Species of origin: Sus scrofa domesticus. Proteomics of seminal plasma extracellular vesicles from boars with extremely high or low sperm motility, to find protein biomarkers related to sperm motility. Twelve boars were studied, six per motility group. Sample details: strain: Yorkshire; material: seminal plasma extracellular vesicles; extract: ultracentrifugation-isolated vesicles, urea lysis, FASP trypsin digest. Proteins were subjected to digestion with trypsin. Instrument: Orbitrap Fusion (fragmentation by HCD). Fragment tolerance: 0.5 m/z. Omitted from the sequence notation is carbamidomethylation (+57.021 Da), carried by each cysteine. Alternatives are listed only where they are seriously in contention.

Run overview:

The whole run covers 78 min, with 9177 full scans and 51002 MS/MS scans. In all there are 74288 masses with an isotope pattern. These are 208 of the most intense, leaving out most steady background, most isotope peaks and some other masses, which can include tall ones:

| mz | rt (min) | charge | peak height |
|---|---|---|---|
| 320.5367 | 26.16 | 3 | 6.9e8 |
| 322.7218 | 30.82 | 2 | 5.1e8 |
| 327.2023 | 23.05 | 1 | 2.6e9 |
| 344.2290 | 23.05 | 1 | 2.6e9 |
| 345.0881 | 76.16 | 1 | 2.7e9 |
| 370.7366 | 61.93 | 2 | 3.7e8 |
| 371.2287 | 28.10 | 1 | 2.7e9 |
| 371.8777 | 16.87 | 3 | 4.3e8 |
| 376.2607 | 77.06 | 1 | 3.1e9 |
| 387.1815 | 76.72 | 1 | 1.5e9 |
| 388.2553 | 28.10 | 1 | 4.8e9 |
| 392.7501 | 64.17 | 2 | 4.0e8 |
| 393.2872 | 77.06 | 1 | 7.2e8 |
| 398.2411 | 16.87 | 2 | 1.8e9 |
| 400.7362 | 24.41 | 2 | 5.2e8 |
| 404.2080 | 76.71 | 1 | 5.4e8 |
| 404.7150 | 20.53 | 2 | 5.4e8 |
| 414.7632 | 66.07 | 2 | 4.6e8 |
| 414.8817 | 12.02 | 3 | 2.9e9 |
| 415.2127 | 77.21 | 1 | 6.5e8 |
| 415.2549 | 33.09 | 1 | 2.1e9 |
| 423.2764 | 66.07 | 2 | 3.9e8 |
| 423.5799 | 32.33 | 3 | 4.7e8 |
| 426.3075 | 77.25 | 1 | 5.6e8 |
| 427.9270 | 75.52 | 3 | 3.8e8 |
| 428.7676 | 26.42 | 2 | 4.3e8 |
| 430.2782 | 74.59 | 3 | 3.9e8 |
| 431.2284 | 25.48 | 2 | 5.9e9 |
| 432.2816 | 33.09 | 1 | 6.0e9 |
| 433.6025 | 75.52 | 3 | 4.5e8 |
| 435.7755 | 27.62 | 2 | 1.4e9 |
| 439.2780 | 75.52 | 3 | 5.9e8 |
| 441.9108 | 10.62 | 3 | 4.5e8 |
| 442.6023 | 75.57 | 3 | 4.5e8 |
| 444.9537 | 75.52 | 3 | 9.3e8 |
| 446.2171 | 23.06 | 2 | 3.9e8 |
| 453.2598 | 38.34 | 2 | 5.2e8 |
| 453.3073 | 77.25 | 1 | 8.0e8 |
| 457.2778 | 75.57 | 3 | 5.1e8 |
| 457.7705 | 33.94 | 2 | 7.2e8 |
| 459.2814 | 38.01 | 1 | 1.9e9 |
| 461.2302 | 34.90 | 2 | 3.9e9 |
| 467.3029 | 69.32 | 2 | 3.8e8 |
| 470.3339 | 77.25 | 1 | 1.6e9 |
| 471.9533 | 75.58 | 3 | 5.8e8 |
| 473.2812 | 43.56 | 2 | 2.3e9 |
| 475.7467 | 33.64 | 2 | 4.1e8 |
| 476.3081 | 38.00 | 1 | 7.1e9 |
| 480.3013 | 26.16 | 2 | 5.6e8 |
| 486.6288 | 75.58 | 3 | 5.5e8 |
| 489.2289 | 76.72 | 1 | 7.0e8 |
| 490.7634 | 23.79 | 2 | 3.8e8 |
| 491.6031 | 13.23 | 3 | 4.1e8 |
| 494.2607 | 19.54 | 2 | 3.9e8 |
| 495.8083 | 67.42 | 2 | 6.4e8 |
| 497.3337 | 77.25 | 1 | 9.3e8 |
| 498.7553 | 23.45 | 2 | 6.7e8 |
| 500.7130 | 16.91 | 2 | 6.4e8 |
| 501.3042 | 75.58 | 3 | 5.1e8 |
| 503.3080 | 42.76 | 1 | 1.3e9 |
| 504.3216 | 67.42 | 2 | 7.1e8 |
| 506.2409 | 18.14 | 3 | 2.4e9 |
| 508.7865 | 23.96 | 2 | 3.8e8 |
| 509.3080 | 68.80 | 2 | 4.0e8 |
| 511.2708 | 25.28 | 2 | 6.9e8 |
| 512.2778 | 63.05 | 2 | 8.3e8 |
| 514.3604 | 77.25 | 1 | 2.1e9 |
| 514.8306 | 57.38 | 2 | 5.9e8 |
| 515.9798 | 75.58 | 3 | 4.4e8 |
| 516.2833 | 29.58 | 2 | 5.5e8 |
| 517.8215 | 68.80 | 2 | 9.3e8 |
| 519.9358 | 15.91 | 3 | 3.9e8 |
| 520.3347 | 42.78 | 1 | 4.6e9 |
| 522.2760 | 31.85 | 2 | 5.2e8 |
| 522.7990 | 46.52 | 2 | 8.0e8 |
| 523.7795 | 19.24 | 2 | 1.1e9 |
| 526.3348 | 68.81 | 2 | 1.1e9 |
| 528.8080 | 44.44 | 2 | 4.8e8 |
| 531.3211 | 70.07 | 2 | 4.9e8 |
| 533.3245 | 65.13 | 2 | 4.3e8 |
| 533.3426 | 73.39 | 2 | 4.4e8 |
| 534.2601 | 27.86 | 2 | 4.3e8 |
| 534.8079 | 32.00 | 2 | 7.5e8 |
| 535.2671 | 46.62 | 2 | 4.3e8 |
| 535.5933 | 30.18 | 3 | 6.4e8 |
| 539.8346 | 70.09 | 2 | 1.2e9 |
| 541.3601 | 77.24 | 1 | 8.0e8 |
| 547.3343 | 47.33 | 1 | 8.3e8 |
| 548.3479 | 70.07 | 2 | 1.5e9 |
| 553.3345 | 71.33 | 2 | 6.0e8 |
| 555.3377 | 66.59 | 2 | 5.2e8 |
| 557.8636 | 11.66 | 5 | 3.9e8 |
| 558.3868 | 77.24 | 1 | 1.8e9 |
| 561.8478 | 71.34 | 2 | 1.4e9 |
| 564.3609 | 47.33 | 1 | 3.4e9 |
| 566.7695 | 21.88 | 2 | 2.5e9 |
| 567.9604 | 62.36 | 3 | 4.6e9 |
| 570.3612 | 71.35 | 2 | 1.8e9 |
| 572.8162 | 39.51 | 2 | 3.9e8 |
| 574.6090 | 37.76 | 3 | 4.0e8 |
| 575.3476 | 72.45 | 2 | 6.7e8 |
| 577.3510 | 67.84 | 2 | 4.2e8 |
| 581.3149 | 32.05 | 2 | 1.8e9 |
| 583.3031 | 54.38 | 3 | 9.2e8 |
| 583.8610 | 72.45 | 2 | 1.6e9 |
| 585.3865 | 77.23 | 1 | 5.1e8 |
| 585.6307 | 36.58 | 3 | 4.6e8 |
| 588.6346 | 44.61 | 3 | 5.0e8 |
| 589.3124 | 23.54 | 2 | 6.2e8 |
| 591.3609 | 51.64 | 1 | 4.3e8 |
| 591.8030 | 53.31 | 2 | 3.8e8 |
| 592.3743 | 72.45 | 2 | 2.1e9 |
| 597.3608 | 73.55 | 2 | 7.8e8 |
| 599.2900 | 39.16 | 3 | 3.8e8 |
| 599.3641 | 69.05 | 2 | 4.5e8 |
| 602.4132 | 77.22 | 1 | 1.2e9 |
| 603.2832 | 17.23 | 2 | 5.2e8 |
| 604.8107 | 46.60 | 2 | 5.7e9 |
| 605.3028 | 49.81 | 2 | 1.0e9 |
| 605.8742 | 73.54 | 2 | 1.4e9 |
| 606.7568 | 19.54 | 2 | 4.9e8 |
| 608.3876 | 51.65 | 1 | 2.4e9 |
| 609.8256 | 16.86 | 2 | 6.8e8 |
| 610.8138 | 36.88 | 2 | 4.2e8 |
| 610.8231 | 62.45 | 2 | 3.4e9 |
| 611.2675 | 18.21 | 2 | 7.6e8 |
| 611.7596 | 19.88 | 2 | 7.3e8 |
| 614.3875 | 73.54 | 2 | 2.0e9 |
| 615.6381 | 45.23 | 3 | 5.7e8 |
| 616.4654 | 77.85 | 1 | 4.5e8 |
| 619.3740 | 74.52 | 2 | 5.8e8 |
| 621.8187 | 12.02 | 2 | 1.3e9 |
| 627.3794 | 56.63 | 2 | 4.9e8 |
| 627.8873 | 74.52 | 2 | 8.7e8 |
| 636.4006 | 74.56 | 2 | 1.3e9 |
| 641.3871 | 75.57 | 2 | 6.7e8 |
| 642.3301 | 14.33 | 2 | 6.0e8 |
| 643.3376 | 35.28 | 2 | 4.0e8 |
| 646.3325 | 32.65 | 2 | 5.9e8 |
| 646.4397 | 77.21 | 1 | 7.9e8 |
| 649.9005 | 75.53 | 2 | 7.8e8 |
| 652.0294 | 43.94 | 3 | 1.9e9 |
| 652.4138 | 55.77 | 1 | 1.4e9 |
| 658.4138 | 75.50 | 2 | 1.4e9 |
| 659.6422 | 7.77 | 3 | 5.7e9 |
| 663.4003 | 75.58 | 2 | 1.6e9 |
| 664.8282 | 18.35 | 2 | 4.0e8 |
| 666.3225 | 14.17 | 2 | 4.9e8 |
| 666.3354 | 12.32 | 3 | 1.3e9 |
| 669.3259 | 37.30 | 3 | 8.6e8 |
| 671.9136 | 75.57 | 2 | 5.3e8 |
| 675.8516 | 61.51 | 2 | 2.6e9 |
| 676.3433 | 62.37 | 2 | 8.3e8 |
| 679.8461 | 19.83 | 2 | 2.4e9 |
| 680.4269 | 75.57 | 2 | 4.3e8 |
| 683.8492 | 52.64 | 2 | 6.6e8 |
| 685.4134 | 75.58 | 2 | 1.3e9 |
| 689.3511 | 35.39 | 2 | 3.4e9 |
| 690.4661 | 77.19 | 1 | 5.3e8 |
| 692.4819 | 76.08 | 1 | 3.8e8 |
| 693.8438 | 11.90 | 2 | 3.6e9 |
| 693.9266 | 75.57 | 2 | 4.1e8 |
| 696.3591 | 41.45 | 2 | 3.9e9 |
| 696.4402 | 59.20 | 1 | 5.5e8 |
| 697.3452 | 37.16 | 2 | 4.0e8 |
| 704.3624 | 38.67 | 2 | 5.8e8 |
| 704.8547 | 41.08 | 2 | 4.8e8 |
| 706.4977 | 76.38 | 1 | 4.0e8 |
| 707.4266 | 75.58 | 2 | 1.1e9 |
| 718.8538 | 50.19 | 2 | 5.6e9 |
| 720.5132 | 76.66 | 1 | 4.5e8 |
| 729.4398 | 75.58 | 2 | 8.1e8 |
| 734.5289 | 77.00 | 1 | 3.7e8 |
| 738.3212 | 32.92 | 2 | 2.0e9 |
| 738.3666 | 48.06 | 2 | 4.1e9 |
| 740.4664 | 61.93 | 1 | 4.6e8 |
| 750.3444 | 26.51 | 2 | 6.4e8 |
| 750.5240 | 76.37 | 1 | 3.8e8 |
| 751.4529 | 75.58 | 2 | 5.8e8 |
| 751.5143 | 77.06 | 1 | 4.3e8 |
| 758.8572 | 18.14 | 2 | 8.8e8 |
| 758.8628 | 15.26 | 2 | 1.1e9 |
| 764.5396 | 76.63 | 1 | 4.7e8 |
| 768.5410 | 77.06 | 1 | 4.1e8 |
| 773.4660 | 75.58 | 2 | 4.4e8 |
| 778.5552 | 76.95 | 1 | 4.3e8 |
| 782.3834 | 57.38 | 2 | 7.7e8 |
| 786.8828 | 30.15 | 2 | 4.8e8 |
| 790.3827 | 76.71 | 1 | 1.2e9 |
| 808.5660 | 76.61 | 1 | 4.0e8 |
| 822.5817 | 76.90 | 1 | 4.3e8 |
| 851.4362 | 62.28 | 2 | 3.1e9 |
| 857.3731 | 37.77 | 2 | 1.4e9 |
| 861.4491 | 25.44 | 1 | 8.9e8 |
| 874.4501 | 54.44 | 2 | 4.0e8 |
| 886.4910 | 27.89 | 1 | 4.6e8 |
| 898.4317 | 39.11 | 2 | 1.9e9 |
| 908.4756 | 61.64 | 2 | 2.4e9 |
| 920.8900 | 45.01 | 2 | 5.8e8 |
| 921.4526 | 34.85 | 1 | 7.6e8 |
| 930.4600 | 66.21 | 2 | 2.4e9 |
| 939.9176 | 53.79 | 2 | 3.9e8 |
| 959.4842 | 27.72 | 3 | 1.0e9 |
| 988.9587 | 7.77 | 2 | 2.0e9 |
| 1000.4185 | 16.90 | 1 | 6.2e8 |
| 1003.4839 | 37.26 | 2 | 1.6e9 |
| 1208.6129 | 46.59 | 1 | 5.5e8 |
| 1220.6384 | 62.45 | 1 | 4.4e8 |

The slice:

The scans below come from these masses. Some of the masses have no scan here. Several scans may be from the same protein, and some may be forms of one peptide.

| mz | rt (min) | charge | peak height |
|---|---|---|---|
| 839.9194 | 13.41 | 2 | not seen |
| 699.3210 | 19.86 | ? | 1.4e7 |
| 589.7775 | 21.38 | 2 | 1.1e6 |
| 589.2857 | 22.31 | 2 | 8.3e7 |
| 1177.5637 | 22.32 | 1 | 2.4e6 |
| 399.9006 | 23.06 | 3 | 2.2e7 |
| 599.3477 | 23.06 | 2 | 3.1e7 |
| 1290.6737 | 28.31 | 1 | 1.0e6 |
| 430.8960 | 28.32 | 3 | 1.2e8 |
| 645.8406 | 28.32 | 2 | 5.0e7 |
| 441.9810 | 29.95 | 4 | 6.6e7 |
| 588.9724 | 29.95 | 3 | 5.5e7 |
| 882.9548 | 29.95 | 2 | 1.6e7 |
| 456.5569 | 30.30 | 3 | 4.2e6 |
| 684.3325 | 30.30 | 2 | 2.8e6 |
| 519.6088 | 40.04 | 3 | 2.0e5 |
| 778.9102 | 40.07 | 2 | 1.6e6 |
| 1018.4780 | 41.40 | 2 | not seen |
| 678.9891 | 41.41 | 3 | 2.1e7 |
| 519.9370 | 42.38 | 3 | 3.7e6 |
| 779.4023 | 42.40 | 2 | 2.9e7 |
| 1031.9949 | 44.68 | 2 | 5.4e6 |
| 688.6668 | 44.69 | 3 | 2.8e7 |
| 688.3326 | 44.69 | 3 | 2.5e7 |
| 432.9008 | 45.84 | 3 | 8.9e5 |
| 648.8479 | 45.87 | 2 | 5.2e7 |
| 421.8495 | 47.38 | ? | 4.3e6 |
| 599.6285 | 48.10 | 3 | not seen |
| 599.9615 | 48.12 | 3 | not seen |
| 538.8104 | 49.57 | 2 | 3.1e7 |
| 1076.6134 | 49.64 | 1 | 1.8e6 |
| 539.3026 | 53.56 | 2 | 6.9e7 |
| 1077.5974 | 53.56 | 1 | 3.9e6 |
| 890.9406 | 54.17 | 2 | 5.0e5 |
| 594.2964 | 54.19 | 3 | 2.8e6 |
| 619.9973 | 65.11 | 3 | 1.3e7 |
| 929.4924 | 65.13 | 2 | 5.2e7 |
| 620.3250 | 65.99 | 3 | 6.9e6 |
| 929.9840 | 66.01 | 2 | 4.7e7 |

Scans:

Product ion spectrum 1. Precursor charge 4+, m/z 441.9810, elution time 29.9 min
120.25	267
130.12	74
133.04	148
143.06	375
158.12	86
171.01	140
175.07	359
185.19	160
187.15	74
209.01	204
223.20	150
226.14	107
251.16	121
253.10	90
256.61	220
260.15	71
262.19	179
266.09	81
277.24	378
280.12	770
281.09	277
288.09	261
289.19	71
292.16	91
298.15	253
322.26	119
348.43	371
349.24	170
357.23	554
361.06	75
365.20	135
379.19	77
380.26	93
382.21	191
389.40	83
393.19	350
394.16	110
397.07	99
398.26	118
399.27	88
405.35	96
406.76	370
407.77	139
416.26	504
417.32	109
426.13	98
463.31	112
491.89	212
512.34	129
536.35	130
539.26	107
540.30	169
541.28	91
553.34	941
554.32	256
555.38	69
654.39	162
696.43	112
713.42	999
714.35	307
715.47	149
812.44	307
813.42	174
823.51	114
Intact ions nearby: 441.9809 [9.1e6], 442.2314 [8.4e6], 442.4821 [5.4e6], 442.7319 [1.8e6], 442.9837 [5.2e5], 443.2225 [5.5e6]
Best hit: AAHIFNEGLVCHQIR (99%)
Protein: Unconventional myosin-Ib (MYO1B, A0A8D0SUA8)
Peak assignments: b2 143.06, y1-NH3 158.12, y1 175.07, y4 2+ 277.24, b3 280.12, y2 288.09, y5 2+ 357.23, b4 393.19, b4 M+1 394.16, y3-H2O 398.26, y6 2+ 406.76, y3 416.26, y3 M+1 417.32, y7 2+ 463.31, y8 2+ 491.89, b5 540.30, y4 553.34, y4 M+1 554.32, b6 654.39, y5 713.42, y5 M+1 714.35, y6 812.44, y6 M+1 813.42

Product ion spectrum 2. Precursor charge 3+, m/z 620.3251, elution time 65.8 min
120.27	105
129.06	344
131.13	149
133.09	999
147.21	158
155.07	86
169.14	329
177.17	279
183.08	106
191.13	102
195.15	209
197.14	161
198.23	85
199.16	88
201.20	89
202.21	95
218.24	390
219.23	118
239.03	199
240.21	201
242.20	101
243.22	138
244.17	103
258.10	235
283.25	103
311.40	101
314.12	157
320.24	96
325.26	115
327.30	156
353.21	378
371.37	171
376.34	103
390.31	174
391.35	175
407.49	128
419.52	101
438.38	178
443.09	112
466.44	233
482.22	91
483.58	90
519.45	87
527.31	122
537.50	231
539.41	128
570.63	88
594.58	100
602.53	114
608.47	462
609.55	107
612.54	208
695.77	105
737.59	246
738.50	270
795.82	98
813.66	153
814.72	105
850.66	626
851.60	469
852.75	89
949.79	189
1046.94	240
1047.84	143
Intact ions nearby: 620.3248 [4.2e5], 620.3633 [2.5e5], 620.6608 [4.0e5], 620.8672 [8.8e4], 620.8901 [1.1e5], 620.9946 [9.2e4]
Best hit: EQLLQSNPVLEAFGN[+0.9840]AK (95%)
Protein: Unconventional myosin-Ib (MYO1B, A0A8D0SUA8)
Peak assignments: imm. F 120.27, y1 147.21, y2 218.24, b2-H2O 240.21, b3 371.37, y4 390.31, b4-H2O or y9-H2O 2+ 466.44, y5-H2O 519.45, y5 537.50, b5-H2O 594.58, y6 608.47, y6 M+1 609.55, b5 612.54, y7 737.59, b7 813.66, y8 850.66, y9 949.79, y10 1046.94, y10 M+1 1047.84

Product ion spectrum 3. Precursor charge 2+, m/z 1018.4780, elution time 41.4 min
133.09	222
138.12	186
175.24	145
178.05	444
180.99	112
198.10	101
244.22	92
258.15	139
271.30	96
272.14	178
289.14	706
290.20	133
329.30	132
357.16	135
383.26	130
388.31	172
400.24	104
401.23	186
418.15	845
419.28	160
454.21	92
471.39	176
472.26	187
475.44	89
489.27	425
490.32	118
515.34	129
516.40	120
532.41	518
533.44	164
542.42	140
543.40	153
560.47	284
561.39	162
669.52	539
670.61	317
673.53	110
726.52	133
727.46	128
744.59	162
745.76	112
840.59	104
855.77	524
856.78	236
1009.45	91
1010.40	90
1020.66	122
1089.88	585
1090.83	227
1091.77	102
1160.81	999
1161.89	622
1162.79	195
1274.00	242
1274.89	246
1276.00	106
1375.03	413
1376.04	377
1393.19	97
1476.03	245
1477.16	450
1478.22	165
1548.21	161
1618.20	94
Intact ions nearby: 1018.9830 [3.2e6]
Best hit: CQEAATTIAAYWHGTQAR picked at isotope +1 (99%)
Protein: Unconventional myosin-Ib (MYO1B, A0A8D0SUA8)
Peak assignments: a1 133.09, y1 175.24, b2-H2O 271.30, b2-NH3 272.14, b2 289.14, b3-H2O 400.24, b3-NH3 401.23, b3 418.15, b3 M+1 419.28, b4-H2O 471.39, b4-NH3 472.26, y4 475.44, b4 489.27, b4 M+1 490.32, y5 532.41, y5 M+1 533.44, b5-H2O 542.42, b5-NH3 543.40, b5 560.47, y6 669.52, b7-H2O 744.59, y7 855.77, y7 M+1 856.78, p-H2O 2+ 1009.45, y9 1089.88, y9 M+1 1090.83, y10 1160.81, y10 M+1 1161.89, y11 1274.00, y12 1375.03, y12 M+1 1376.04, y13 1476.03, y15 1618.20

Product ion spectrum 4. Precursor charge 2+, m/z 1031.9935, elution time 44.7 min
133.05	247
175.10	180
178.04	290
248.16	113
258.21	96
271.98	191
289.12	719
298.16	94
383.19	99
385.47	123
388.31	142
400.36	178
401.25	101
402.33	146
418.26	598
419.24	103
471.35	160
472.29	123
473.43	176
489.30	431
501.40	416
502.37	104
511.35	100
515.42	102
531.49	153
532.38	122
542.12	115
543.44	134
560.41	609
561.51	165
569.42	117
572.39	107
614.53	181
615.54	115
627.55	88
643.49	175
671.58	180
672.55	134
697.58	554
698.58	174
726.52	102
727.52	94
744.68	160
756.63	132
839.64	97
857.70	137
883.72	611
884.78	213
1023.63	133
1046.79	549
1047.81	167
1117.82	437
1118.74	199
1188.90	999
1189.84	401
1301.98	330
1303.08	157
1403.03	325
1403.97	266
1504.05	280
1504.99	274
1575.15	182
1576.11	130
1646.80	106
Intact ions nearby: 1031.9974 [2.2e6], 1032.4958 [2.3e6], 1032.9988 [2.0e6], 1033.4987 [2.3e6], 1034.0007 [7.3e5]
Best hit: CQEAATTIAAYWHGTQVR (99%)
Protein: a variant or close relative of Unconventional myosin-Ib (MYO1B, A0A8D0SUA8)
Peak assignments: b2 289.12, y3-NH3 385.47, b3-H2O 400.36, y3 402.33, b3 418.26, b3 M+1 419.24, b4-H2O 471.35, b4 489.30, b5-NH3 543.44, b5 or y5 560.41, b6-H2O 643.49, y6 697.58, y6 M+1 698.58, b7-H2O 744.68, b8-H2O 857.70, y7 883.72, y7 M+1 884.78, y8 1046.79, y8 M+1 1047.81, y9 1117.82, y9 M+1 1118.74, y10 1188.90, y10 M+1 1189.84, y11 1301.98, y11 M+1 1303.08, y12 1403.03, y12 M+1 1403.97, y13 or b13 1504.05, y14 1575.15, y14 M+1 1576.11

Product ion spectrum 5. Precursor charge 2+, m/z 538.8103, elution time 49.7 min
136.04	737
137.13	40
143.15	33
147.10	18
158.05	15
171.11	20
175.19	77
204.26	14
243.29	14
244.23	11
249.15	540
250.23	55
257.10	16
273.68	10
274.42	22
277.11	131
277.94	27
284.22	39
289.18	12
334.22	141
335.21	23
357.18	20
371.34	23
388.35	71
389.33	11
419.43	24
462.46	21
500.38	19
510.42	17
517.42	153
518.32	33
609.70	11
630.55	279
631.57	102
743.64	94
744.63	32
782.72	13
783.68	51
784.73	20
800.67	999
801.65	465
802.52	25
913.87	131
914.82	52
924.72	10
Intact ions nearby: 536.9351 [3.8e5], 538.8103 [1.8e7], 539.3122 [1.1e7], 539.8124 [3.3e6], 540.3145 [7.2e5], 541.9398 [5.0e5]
Best hit: YLGLLENVR (99%)
Protein: Unconventional myosin-Ib (MYO1B, A0A8D0SUA8)
Peak assignments: y1 175.19, a2 249.15, y2 274.42, b2 277.11, b3 334.22, y3-NH3 371.34, y3 388.35, y3 M+1 389.33, a4 419.43, y4 517.42, y4 M+1 518.32, y5 630.55, y5 M+1 631.57, y6 743.64, y6 M+1 744.63, y7-NH3 783.68, y7-NH3 M+1 784.73, y7 800.67, y7 M+1 801.65, y8 913.87, y8 M+1 914.82

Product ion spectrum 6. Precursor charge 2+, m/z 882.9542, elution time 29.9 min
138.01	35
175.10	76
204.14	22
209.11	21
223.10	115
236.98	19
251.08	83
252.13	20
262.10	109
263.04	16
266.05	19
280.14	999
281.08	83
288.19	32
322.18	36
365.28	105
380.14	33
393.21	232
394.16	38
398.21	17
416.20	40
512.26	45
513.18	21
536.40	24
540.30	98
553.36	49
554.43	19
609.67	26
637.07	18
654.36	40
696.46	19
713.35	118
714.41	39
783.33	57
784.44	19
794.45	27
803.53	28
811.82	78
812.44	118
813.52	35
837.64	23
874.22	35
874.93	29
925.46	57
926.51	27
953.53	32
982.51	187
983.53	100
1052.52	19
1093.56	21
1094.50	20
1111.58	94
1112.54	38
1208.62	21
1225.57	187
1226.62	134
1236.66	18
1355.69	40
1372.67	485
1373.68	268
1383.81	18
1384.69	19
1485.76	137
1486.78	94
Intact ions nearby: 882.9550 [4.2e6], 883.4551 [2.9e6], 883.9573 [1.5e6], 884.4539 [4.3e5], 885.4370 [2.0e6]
Same neutral mass as scan 1, at another charge and at about the same time. The peaks in common include that scan's b5, b6, y1, y2, y3, y4, y5 and y6.
Best hit: AAHIFNEGLVCHQIR (99%)
Protein: Unconventional myosin-Ib (MYO1B, A0A8D0SUA8)
Peak assignments: y1 175.10, b3-H2O 262.10, b3 280.14, y2 288.19, a4 365.28, b4 393.21, b4 M+1 394.16, y3-H2O 398.21, y3 416.20, a5 512.26, y4-NH3 536.40, b5 540.30, y4 553.36, y4 M+1 554.43, b6 654.36, y5 713.35, y5 M+1 714.41, b7 783.33, b7 M+1 784.44, y6-H2O 794.45, y13 2+ 811.82, y6 812.44, y6 M+1 813.52, b9 953.53, y8 982.51, y8 M+1 983.53, b10 1052.52, y9-H2O 1093.56, y9 1111.58, y9 M+1 1112.54, y10-NH3 1208.62, y10 1225.57, y10 M+1 1226.62, y11-NH3 1355.69, y11 1372.67, y11 M+1 1373.68, y12 1485.76, y12 M+1 1486.78

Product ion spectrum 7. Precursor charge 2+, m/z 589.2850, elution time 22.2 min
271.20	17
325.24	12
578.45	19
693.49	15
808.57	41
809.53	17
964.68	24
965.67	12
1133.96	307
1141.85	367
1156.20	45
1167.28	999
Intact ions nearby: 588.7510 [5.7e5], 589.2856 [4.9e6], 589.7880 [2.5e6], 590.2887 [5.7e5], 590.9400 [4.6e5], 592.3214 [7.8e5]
Best hit: VNGVDDAANFR (90%)
Protein: Unconventional myosin-Ib (MYO1B, A0A8D0SUA8)
Peak assignments: b3 271.20, y5 578.45, y6 693.49, y7 808.57, y7 M+1 809.53, y9 964.68, y9 M+1 965.67

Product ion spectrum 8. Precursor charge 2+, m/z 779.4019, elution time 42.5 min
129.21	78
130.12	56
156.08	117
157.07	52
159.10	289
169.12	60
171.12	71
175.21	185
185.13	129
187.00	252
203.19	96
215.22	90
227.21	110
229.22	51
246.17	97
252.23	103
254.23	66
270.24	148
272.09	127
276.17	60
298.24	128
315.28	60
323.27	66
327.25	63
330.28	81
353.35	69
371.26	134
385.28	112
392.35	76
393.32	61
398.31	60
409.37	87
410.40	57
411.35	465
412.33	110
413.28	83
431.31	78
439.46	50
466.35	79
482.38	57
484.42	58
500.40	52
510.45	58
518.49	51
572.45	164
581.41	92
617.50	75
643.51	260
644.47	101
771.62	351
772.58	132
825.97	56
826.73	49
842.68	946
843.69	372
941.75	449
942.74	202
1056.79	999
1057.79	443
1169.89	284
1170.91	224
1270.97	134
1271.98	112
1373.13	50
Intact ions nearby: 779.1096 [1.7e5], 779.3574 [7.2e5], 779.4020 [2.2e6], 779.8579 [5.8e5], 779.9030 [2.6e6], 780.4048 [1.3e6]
Best hit: VSTTLN[+0.9840]VAQAYYAR (90%); VSTTLNVAQ[+0.9840]AYYAR (5%)
The fragments leave the site open.
Protein: Unconventional myosin-Ib (MYO1B, A0A8D0SUA8)
Peak assignments, assuming the first: y1 175.21, y2-NH3 229.22, y2 246.17, b3-H2O 270.24, b4-H2O 371.26, y3-NH3 392.35, y3 409.37, b5-H2O 484.42, y4 572.45, b6 617.50, y5 643.51, y5 M+1 644.47, y6 771.62, y6 M+1 772.58, y7 842.68, y7 M+1 843.69, y8 941.75, y8 M+1 942.74, y9 1056.79, y9 M+1 1057.79, y10 1169.89, y10 M+1 1170.91, y11 1270.97, y11 M+1 1271.98

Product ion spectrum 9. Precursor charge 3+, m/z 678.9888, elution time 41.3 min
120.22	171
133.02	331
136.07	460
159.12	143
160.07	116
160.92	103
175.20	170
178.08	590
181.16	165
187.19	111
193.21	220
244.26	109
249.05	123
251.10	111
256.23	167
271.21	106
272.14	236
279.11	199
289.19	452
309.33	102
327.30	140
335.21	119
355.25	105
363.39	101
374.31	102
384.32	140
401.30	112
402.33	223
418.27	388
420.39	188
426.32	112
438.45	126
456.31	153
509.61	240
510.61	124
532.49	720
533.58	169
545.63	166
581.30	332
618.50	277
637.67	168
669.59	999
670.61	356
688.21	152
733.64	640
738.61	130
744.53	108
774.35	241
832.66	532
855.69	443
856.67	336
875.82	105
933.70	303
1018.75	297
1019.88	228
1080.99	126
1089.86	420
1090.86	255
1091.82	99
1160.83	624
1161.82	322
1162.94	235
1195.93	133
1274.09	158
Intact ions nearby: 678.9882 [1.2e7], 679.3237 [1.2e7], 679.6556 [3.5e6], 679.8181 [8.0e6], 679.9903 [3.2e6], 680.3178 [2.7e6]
Best hit: CQEAATTIAAYWHGTQAR (99%)
Protein: Unconventional myosin-Ib (MYO1B, A0A8D0SUA8)
Peak assignments: y1 175.20, b2 289.19, y3 374.31, b3-NH3 401.30, b3 418.27, b10 2+ 509.61, y5 532.49, y5 M+1 533.58, y9 2+ 545.63, y11 2+ 637.67, y6 669.59, y6 M+1 670.61, y12 2+ 688.21, y13 2+ 738.61, b7-H2O 744.53, y14 2+ 774.35, y7 855.69, y8 1018.75, y8 M+1 1019.88, y9 1089.86, y9 M+1 1090.86, y10 1160.83, y10 M+1 1161.82

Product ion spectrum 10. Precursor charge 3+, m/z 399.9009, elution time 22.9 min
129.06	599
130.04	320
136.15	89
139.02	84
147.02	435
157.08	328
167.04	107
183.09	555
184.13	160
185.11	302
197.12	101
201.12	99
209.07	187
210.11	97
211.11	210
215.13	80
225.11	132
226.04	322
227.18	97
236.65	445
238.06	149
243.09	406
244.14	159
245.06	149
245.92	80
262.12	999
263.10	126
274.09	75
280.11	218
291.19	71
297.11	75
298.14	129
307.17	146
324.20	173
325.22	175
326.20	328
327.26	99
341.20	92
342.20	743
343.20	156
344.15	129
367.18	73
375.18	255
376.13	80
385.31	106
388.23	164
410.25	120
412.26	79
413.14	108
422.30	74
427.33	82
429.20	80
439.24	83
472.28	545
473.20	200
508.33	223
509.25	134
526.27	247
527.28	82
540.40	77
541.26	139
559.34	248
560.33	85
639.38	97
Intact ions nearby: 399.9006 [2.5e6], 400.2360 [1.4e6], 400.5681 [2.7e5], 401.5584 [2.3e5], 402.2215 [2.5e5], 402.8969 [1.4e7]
Best hit: NKVPSLSPIDK (99%)
Protein: Unconventional myosin-Ib (MYO1B, A0A8D0SUA8)
Peak assignments: y1-H2O 129.06, y1 147.02, a2 215.13, b2-H2O 225.11, y4 2+ 236.65, b2 243.09, y2 262.12, y5 2+ 280.11, b3-H2O 324.20, b3 342.20, y3 375.18, y3 M+1 376.13, b8 2+ 412.26, b4-NH3 422.30, b4 439.24, y4 472.28, y4 M+1 473.20, b5 or b10 2+ 526.27, y5 559.34, y5 M+1 560.33, b6 639.38

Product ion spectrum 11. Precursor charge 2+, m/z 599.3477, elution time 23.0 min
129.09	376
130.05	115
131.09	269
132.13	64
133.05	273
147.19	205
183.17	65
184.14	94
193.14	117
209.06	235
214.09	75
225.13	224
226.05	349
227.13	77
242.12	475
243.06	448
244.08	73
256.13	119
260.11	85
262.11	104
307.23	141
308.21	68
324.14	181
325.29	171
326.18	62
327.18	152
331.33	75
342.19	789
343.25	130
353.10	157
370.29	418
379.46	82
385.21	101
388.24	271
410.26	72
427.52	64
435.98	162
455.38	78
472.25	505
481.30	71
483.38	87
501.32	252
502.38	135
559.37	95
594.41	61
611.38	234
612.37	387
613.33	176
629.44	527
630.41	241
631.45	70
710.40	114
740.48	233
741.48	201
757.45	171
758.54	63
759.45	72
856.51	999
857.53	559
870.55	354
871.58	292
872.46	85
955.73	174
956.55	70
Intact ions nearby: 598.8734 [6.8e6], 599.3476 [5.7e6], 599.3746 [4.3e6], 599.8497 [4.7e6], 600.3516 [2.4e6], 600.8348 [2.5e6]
The same neutral mass as scan 10, at another charge and at about the same time. The peaks in common include that scan's b3, y1, y2, y4 and y5.
Best hit: NKVPSLSPIDK (99%)
Protein: Unconventional myosin-Ib (MYO1B, A0A8D0SUA8)
Peak assignments: y1-H2O 129.09, y1 147.19, b2-H2O 225.13, b2-NH3 226.05, y2 262.11, b3-H2O 324.14, b3 342.19, y4-NH3 455.38, y4 472.25, y5 559.37, y7 759.45, y8 856.51, y8 M+1 857.53, y9 955.73, y9 M+1 956.55

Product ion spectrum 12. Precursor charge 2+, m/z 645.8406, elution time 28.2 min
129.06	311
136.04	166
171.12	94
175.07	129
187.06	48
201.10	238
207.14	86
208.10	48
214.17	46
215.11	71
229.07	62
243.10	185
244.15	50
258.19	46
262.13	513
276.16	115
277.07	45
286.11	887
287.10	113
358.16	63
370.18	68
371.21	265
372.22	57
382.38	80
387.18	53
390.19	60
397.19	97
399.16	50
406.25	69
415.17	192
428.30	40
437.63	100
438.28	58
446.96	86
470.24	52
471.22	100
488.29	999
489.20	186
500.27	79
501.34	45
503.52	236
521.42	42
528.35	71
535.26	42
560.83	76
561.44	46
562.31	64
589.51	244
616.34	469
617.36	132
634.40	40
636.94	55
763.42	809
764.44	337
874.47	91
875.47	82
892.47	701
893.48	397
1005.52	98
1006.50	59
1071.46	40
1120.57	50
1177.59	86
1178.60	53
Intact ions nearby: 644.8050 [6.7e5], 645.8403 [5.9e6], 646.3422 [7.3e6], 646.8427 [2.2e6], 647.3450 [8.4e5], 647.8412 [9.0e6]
Best hit: LGN[+0.9840]IEFKPESR (99%)
Protein: Unconventional myosin-Ib (MYO1B, A0A8D0SUA8)
Peak assignments: b2 171.12, y1 175.07, a3 258.19, y2 262.13, b3 286.11, a4 371.21, b4 399.16, y7 2+ 446.96, y4-H2O 470.24, y4-NH3 471.22, y4 488.29, y4 M+1 489.20, a5 500.27, y8 2+ 503.52, b5 528.35, y9 2+ 560.83, y10 2+ 589.51, y5 616.34, y5 M+1 617.36, p-H2O 2+ 636.94, y6 763.42, y6 M+1 764.44, y7-H2O 874.47, y7 892.47, y7 M+1 893.48, y8 1005.52, y8 M+1 1006.50, y9 1120.57, y10 1177.59, y10 M+1 1178.60

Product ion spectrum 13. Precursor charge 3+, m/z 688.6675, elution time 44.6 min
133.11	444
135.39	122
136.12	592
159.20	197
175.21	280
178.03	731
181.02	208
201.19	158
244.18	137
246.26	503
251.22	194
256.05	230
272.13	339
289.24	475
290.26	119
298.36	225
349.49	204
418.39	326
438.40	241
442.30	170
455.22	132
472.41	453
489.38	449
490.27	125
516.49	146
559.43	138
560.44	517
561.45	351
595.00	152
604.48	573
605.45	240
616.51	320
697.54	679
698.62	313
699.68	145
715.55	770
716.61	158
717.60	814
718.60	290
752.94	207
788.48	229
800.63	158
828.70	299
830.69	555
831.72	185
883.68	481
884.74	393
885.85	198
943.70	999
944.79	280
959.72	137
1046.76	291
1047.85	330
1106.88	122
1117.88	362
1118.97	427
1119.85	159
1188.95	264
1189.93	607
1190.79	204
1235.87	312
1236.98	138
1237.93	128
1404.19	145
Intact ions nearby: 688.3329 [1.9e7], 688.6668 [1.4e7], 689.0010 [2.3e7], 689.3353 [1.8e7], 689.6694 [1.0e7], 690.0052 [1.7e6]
Best hit: CQEAATTIAAYWHGTQVR picked at isotope +1 (99%)
Protein: a variant or close relative of Unconventional myosin-Ib (MYO1B, A0A8D0SUA8)
Peak assignments: a1 133.11, imm. Y 136.12, imm. W 159.20, y1 175.21, b2 289.24, y6 2+ 349.49, b3 418.39, b8 2+ 438.40, b4 489.38, b4 M+1 490.27, y9 2+ 559.43, b5 or y5 560.44, y10 2+ 595.00, y6 697.54, y6 M+1 698.62, y7 883.68, y8 1046.76, y9 1117.88

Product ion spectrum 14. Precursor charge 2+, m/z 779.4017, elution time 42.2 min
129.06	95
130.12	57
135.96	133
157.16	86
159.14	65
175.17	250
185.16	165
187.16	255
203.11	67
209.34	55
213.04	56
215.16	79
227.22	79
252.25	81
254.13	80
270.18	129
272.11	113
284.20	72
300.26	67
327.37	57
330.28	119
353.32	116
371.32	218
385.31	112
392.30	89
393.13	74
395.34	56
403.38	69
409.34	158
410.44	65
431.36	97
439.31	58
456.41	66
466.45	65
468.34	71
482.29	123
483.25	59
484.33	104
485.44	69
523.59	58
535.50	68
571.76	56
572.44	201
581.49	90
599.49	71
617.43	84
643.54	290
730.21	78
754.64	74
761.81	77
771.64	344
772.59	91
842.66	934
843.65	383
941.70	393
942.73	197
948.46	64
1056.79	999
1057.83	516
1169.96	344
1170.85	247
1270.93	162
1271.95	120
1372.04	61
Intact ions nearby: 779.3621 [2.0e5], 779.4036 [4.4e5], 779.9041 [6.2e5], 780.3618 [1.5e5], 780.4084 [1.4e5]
Same precursor as scan 8 and at about the same time. Recurring here: that scan's y4, y5, y6, y7, y8, y9, y10 and y11.
Best hit: VSTTLN[+0.9840]VAQAYYAR (95%)
Protein: Unconventional myosin-Ib (MYO1B, A0A8D0SUA8)
Peak assignments: a2 159.14, y1 175.17, b2 187.16, b3-H2O 270.18, b4-H2O 371.32, y3-NH3 392.30, y3 409.34, b5-H2O 484.33, y4 572.44, b6-H2O 599.49, b6 617.43, y5 643.54, y13 2+ 730.21, y6-NH3 754.64, y6 771.64, y6 M+1 772.59, y7 842.66, y7 M+1 843.65, y8 941.70, y8 M+1 942.73, y9 1056.79, y9 M+1 1057.83, y10 1169.96, y10 M+1 1170.85, y11 1270.93, y11 M+1 1271.95, y12 1372.04

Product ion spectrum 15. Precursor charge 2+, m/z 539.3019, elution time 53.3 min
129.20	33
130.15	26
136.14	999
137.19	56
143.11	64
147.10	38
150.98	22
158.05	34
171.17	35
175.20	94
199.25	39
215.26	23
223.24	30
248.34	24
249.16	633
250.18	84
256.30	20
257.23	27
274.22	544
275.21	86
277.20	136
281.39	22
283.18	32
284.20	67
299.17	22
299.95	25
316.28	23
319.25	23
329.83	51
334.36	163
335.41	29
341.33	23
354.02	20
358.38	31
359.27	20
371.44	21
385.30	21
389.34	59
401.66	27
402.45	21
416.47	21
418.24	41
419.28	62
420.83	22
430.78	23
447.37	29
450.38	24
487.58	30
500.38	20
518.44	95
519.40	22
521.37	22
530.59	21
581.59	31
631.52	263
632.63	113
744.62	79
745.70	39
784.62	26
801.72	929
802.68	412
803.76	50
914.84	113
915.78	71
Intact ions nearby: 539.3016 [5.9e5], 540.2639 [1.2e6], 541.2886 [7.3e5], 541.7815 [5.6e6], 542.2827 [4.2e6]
Against scan 5, this peptide measures about 0.98 Da heavier. Recurring here: scan 5's b2, b3, y1 and y2.
Best hit: YLGLLEN[+0.9840]VR (99%)
Protein: Unconventional myosin-Ib (MYO1B, A0A8D0SUA8)
Peak assignments: y1 175.20, a2 249.16, y2-H2O 256.30, y2 274.22, b2 277.20, b3 334.36, y3-H2O 371.44, y3 389.34, b4 447.37, y4-H2O 500.38, y4 518.44, y4 M+1 519.40, y5 631.52, y5 M+1 632.63, y6 744.62, y6 M+1 745.70, y7-NH3 784.62, y7 801.72, y7 M+1 802.68, y8 914.84, y8 M+1 915.78

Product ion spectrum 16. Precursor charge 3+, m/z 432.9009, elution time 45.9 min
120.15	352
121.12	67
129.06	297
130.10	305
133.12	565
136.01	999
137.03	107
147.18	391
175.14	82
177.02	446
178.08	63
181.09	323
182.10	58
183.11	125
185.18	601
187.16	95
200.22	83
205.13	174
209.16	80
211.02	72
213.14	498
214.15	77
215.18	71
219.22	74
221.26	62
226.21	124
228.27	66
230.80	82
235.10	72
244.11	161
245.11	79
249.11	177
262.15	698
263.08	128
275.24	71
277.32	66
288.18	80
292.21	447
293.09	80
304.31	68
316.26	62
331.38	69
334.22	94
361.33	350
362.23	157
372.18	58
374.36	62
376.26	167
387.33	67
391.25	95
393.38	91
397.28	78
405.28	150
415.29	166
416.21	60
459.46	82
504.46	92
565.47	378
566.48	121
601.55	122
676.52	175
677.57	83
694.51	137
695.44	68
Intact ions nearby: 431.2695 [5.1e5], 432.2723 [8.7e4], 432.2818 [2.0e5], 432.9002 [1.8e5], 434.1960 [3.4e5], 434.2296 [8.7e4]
Best hit: VLYQVEGFVDK (99%)
Protein: Unconventional myosin-Ib (MYO1B, A0A8D0SUA8)
Peak assignments: imm. F 120.15, imm. Y 136.01, y1 147.18, a2 185.18, b2 213.14, y2 262.15, y3 361.33, b3 376.26, y7 2+ 397.28, b4 504.46, y5 565.47, y5 M+1 566.48, y6 694.51, y6 M+1 695.44

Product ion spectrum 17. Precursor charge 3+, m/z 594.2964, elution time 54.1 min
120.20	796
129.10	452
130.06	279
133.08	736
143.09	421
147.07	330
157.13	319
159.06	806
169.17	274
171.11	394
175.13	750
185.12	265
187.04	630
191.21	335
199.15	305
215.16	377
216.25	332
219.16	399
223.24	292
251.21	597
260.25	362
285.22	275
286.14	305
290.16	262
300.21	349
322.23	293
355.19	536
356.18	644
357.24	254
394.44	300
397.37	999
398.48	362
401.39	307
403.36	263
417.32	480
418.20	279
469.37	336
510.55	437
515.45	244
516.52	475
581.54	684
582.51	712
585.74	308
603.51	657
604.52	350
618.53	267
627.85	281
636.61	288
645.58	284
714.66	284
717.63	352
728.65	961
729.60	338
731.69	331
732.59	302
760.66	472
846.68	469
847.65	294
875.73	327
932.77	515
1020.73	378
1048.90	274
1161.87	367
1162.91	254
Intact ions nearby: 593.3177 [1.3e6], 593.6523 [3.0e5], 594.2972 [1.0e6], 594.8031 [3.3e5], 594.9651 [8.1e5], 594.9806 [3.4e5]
Best hit: VSMSSQNDGFFAIHLK (99%)
Protein: Unconventional myosin-Ib (MYO1B, A0A8D0SUA8)
Peak assignments: imm. F 120.20, y1 147.07, b2-H2O 169.17, y2 260.25, a3 290.16, y3 397.37, y3 M+1 398.48, y4 510.55, y9-H2O 2+ 515.45, y5 581.54, b12 2+ or y11-H2O 2+ 636.61, y11 2+ 645.58, y6 728.65, y6 M+1 729.60, y7 875.73, y8 932.77, y10 1161.87, y10 M+1 1162.91

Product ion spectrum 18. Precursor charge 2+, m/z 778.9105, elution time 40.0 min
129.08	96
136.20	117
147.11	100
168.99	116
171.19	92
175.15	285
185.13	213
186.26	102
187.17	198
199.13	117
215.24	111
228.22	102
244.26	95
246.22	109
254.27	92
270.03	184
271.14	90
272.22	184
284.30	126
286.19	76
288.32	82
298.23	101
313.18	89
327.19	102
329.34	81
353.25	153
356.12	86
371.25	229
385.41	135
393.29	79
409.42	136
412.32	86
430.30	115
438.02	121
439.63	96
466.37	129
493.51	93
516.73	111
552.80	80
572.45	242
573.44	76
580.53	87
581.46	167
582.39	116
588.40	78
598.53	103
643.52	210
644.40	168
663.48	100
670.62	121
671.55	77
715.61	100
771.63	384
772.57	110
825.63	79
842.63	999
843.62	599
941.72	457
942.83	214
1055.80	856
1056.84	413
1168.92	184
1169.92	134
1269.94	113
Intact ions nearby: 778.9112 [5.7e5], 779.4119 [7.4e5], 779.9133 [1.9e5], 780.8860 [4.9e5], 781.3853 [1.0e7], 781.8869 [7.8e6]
Against scan 14, this peptide measures about 0.98 Da lighter. Shared peaks include that scan's b2, y1, y3, y4, y5, y6, y7 and y8.
Best hit: VSTTLNVAQAYYAR (99%)
Protein: Unconventional myosin-Ib (MYO1B, A0A8D0SUA8)
Peak assignments: imm. Y 136.20, y1 175.15, b2 187.17, y2 246.22, b3 288.32, b4-H2O 371.25, y3 409.42, y4 572.45, y4 M+1 573.44, a6 588.40, b6-H2O 598.53, y5 643.52, b7 715.61, y6 771.63, y6 M+1 772.57, y7-NH3 825.63, y7 842.63, y7 M+1 843.62, y8 941.72, y8 M+1 942.83, y9 1055.80, y9 M+1 1056.84, y10 1168.92, y10 M+1 1169.92, y11 1269.94

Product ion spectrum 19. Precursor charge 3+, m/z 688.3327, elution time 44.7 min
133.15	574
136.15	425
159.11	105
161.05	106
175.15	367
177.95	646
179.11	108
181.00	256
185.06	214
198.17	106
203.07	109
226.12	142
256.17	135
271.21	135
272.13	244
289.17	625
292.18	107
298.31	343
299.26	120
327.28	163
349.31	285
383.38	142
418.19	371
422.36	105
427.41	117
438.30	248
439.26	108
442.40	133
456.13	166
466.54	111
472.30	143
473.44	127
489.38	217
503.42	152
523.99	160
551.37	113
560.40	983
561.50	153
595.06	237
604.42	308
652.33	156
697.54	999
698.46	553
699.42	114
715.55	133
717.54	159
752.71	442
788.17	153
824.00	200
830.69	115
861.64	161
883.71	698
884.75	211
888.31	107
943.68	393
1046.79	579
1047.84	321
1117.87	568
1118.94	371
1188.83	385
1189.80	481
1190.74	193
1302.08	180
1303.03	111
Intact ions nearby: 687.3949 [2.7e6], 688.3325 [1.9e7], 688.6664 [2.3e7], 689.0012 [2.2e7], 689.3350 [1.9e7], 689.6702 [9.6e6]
Same neutral mass as scan 4, at another charge and at about the same time. Shared peaks include scan 4's b2, b3, b4, y6, y7, y8, y9 and y10.
Best hit: CQEAATTIAAYWHGTQVR (99%)
Protein: a variant or close relative of Unconventional myosin-Ib (MYO1B, A0A8D0SUA8)
Peak assignments: a1 133.15, imm. Y 136.15, imm. W 159.11, y1 175.15, b2-H2O 271.21, b2 289.17, y6 2+ 349.31, b3 418.19, y7 2+ 442.40, b4-NH3 472.30, b4 489.38, y4 503.42, y8 2+ 523.99, y5 or b5 560.40, y10 2+ 595.06, y6 697.54, y6 M+1 698.46, y13 2+ or b13 2+ 752.71, y14 2+ 788.17, y7 883.71, y7 M+1 884.75, y16 2+ 888.31, y8 1046.79, y8 M+1 1047.84, y9 1117.87, y9 M+1 1118.94, y10 1188.83

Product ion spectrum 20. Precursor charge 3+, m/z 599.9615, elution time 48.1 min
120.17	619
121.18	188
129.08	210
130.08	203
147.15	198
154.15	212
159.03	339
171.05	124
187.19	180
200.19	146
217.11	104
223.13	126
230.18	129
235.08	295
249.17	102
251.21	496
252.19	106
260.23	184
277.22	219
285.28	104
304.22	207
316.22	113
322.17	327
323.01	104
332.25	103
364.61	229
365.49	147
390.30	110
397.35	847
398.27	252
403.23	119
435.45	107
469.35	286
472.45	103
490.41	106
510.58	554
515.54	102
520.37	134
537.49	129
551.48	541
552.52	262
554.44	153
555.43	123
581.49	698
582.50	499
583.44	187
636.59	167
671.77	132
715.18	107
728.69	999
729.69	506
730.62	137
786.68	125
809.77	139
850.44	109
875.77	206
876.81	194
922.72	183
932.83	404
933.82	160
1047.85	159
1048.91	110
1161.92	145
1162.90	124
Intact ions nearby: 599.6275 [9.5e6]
Best hit: VSM[+15.9949]SSQNDGFFAIHLK picked at isotope +1 (99%)
Protein: Unconventional myosin-Ib (MYO1B, A0A8D0SUA8)
Peak assignments: imm. F 120.17, y1 147.15, b2 187.19, y2 260.23, y3 397.35, y3 M+1 398.27, b5-H2O 490.41, y4 510.58, y5 or y10 2+ 581.49, b6 or y11-H2O 2+ 636.59, y6 728.69, y6 M+1 729.69, y7 875.77, b9 922.72, y8 932.83, y8 M+1 933.82, y9 1047.85, y9 M+1 1048.91, y10 1161.92, y10 M+1 1162.90

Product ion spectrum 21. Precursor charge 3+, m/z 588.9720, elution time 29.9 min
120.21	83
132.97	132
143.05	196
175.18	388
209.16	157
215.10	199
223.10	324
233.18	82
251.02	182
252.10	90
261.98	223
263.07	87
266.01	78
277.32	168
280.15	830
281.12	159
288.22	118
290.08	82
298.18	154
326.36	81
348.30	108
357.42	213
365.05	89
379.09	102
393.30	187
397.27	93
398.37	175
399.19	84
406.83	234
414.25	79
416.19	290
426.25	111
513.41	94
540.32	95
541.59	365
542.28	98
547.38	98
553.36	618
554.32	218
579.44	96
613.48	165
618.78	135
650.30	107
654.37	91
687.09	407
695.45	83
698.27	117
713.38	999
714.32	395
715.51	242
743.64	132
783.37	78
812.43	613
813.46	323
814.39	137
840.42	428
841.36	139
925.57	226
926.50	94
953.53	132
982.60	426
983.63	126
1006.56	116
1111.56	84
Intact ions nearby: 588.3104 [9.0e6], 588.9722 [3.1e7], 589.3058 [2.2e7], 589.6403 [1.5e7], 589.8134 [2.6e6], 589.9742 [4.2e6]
The same neutral mass as scan 6, in a different charge state and at about the same time. The peaks in common include that scan's y1, y2, y3, y4, y5, y6, y8 and y9.
Best hit: AAHIFNEGLVCHQIR (99%)
Protein: Unconventional myosin-Ib (MYO1B, A0A8D0SUA8)
Peak assignments: imm. F 120.21, b2 143.05, y1 175.18, y4 2+ 277.32, b3 280.15, y2 288.22, y5 2+ 357.42, b4 393.30, y6 2+ 406.83, y3 416.19, b5 540.32, y13 3+ 541.59, y4 553.36, y4 M+1 554.32, y10 2+ 613.48, b6 654.37, y11 2+ 687.09, y5 713.38, y5 M+1 714.32, y12 2+ 743.64, b7 783.37, y6 812.43, y6 M+1 813.46, b8 840.42, b8 M+1 841.36, y7 925.57, y7 M+1 926.50, b9 953.53, y8 982.60, y8 M+1 983.63, y9 1111.56

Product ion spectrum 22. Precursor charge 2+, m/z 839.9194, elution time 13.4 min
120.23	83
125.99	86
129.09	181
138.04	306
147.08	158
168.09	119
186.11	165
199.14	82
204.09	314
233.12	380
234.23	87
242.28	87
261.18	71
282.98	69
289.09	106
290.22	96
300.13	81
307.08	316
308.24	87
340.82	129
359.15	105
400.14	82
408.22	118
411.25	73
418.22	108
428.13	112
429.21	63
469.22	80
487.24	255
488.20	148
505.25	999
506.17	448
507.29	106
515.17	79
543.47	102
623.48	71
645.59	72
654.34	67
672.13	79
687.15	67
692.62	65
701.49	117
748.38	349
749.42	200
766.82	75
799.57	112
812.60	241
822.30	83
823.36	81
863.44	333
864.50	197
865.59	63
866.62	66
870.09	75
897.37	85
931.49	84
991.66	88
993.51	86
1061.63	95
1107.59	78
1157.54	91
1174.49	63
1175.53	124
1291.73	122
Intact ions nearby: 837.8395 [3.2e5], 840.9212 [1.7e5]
Best hit: FIQGNQKN[+0.9840]GSVPTCK (98%)
Protein: Unconventional myosin-Ib (MYO1B, A0A8D0SUA8)
Peak assignments: y1-H2O 129.09, y1 147.08, a2 233.12, b2 261.18, y2-H2O 289.09, y2 307.08, y3 408.22, a4 418.22, y4-H2O or y9-H2O 2+ 487.24, y4 505.25, y4 M+1 506.17, y7 748.38, y7 M+1 749.42, y8 863.44, y8 M+1 864.50, b8 931.49, b11-NH3 1157.54, b11 1174.49

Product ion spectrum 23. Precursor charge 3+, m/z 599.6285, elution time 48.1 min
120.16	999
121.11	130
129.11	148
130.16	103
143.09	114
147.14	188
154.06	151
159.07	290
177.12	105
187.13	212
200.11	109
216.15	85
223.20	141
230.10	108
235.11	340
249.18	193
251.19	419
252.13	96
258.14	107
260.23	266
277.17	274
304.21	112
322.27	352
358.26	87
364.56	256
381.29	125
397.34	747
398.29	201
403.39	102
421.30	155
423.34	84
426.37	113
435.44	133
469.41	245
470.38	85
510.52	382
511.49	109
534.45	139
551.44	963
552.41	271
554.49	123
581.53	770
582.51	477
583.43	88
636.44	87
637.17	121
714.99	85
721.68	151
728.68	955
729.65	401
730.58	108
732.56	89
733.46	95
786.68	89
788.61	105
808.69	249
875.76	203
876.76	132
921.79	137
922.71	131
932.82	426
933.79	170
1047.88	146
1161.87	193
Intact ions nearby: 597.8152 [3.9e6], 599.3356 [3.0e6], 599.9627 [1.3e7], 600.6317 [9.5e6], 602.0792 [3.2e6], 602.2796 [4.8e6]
Relative to scan 17, the neutral mass is about 16.00 Da heavier. The peaks in common include scan 17's y2, y3, y4, y5, y6, y7, y8 and y10.
Best hit: VSM[+15.9949]SSQNDGFFAIHLK (99%)
Protein: Unconventional myosin-Ib (MYO1B, A0A8D0SUA8)
Peak assignments: imm. F 120.16, y1 147.14, b2 187.13, y2 260.23, y3 397.34, y3 M+1 398.29, b4-H2O 403.39, b4 421.30, y4 510.52, y4 M+1 511.49, y5 581.53, b6 636.44, y6 728.68, y6 M+1 729.65, y13 2+ or b7-H2O 732.56, b7-NH3 733.46, y7 875.76, y7 M+1 876.76, y8 932.82, y8 M+1 933.79, y9 1047.88, y10 1161.87

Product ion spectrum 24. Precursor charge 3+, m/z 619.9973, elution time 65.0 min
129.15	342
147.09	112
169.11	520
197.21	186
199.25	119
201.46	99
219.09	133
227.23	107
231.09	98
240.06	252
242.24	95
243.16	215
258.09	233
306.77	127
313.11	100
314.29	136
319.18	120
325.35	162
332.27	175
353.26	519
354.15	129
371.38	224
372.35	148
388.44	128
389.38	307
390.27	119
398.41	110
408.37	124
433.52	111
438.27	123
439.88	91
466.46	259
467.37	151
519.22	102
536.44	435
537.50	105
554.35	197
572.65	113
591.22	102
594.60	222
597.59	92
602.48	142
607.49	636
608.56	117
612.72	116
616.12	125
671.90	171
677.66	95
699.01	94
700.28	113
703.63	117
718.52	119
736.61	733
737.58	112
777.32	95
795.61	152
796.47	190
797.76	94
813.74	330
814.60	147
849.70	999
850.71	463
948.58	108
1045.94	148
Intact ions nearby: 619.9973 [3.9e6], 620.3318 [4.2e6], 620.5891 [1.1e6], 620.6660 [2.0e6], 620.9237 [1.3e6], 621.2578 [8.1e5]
Compared with scan 2, this peptide measures about 0.98 Da lighter. Shared peaks include that scan's b3, b7 and y1.
Best hit: EQLLQSNPVLEAFGNAK (99%)
Protein: Unconventional myosin-Ib (MYO1B, A0A8D0SUA8)
Peak assignments: y1-H2O 129.15, y1 147.09, b2 258.09, y3-H2O 314.29, y3 332.27, b3-H2O 353.26, b3-H2O M+1 354.15, b3 371.38, y4 389.38, y5 536.44, y5 M+1 537.50, y6 607.49, y6 M+1 608.56, y7-H2O 718.52, y7 736.61, y7 M+1 737.58, b7-H2O 795.61, b7-NH3 796.47, b7 813.74, b7 M+1 814.60, y8 849.70, y8 M+1 850.71, y9 948.58

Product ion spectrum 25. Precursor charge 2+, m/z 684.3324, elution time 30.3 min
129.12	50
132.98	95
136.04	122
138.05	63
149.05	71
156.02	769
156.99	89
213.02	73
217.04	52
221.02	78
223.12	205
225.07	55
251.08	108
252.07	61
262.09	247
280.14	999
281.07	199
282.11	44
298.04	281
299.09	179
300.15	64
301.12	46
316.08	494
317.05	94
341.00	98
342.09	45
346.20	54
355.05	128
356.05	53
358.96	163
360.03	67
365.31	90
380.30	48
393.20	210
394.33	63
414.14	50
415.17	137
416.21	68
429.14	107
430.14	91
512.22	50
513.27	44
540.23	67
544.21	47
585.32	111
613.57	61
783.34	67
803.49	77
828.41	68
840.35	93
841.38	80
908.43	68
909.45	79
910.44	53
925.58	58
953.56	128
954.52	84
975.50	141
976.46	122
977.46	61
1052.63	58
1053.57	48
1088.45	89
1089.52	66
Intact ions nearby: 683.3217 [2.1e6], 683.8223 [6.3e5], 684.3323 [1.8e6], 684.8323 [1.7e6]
Compared with scan 6, this peptide measures about 397.24 Da lighter. Shared peaks include scan 6's b3, b4, b5, b7, b9 and b10. Shifted by that mass: that scan's y4 to 156.02 (y1 here), y5 to 316.08 (y2 here), y6 to 415.17 (y3 here), y8 to 585.32 (y5 here), y10 to 828.41 (y7 here).
Best hit: AAHIFNEGLVCH (99%)
Protein: Unconventional myosin-Ib (MYO1B, A0A8D0SUA8)
Peak assignments: y1-H2O 138.05, y1 156.02, b3-H2O 262.09, b3 280.14, y2-H2O 298.04, y2 316.08, a4 365.31, b4 393.20, b4 M+1 394.33, y3 415.17, a5 512.22, b5 540.23, y5 585.32, b7 783.34, y7 828.41, b8 840.35, a9 925.58, b9 953.56, b9 M+1 954.52, y8 975.50, b10 1052.63, b10 M+1 1053.57, y9 1088.45, y9 M+1 1089.52

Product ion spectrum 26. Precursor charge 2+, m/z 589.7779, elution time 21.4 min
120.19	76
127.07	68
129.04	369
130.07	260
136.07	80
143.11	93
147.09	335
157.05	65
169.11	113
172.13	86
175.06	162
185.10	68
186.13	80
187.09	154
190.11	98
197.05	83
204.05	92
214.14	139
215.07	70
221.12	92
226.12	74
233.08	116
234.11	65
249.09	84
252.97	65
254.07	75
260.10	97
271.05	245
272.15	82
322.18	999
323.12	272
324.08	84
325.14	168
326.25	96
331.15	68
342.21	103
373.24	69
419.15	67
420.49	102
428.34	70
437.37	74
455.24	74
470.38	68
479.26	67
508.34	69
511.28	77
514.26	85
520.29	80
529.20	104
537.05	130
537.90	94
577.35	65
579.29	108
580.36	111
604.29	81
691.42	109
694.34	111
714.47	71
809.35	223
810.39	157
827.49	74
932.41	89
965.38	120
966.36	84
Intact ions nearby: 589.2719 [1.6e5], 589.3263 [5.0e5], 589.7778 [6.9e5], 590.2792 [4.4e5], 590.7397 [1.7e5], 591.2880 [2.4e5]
Best hit: VNGVDDAAN[+0.9840]FR (98%)
Protein: Unconventional myosin-Ib (MYO1B, A0A8D0SUA8)
Peak assignments: imm. F 120.19, y1-H2O 157.05, y1 175.06, a2 186.13, b2-NH3 197.05, b2 214.14, b3-NH3 254.07, b3 271.05, y2 322.18, a4 342.21, y3-H2O 419.15, y3 437.37, y4 508.34, y5 579.29, y6 694.34, y7 809.35, y9 965.38, y9 M+1 966.36

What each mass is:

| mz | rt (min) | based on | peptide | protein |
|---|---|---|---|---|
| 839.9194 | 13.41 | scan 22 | FIQGNQKN[+0.9840]GSVPTCK | MYO1B |
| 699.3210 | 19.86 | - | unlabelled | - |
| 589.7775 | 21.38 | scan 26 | VNGVDDAAN[+0.9840]FR | MYO1B |
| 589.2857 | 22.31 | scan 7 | VNGVDDAANFR | MYO1B |
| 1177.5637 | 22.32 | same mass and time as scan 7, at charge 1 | VNGVDDAANFR | MYO1B |
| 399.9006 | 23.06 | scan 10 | NKVPSLSPIDK | MYO1B |
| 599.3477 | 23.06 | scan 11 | NKVPSLSPIDK | MYO1B |
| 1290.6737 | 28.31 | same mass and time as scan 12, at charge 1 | LGN[+0.9840]IEFKPESR | MYO1B |
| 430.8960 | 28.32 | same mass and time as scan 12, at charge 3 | LGN[+0.9840]IEFKPESR | MYO1B |
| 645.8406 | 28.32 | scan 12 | LGN[+0.9840]IEFKPESR | MYO1B |
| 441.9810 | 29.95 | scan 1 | AAHIFNEGLVCHQIR | MYO1B |
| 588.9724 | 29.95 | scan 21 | AAHIFNEGLVCHQIR | MYO1B |
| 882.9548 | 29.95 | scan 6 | AAHIFNEGLVCHQIR | MYO1B |
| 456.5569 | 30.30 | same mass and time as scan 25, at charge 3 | AAHIFNEGLVCH | MYO1B |
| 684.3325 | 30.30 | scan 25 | AAHIFNEGLVCH | MYO1B |
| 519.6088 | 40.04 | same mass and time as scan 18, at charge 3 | VSTTLNVAQAYYAR | MYO1B |
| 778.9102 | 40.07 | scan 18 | VSTTLNVAQAYYAR | MYO1B |
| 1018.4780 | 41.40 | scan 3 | CQEAATTIAAYWHGTQAR picked at isotope +1 | MYO1B |
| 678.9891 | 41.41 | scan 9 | CQEAATTIAAYWHGTQAR | MYO1B |
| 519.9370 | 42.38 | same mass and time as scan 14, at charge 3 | VSTTLN[+0.9840]VAQAYYAR | MYO1B |
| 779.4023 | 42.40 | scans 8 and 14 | VSTTLN[+0.9840]VAQAYYAR | MYO1B |
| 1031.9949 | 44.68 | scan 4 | CQEAATTIAAYWHGTQVR | a variant or close relative of MYO1B |
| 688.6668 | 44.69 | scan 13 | CQEAATTIAAYWHGTQVR picked at isotope +1 | a variant or close relative of MYO1B |
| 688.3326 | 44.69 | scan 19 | CQEAATTIAAYWHGTQVR | a variant or close relative of MYO1B |
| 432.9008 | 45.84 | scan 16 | VLYQVEGFVDK | MYO1B |
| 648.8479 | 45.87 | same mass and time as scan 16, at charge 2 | VLYQVEGFVDK | MYO1B |
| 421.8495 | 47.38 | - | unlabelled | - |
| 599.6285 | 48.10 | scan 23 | VSM[+15.9949]SSQNDGFFAIHLK | MYO1B |
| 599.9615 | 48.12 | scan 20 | VSM[+15.9949]SSQNDGFFAIHLK picked at isotope +1 | MYO1B |
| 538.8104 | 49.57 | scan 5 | YLGLLENVR | MYO1B |
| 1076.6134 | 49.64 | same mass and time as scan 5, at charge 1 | YLGLLENVR | MYO1B |
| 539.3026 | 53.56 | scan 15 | YLGLLEN[+0.9840]VR | MYO1B |
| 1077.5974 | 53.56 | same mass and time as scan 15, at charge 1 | YLGLLEN[+0.9840]VR | MYO1B |
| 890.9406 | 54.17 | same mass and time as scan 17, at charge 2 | VSMSSQNDGFFAIHLK | MYO1B |
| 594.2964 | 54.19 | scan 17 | VSMSSQNDGFFAIHLK | MYO1B |
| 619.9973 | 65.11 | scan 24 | EQLLQSNPVLEAFGNAK | MYO1B |
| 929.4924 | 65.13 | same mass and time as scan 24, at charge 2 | EQLLQSNPVLEAFGNAK | MYO1B |
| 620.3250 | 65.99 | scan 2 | EQLLQSNPVLEAFGN[+0.9840]AK | MYO1B |
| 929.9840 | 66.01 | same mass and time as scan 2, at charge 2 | EQLLQSNPVLEAFGN[+0.9840]AK | MYO1B |

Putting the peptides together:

- Scans 1, 2, 3, 4, 5, 6, 7, 8, 9, 10, 11, 12, 13, 14, 15, 16, 17, 18, 19, 20, 21, 22, 23, 24, 25 and 26: 13 peptides of Unconventional myosin-Ib (MYO1B, A0A8D0SUA8) or of its close relatives.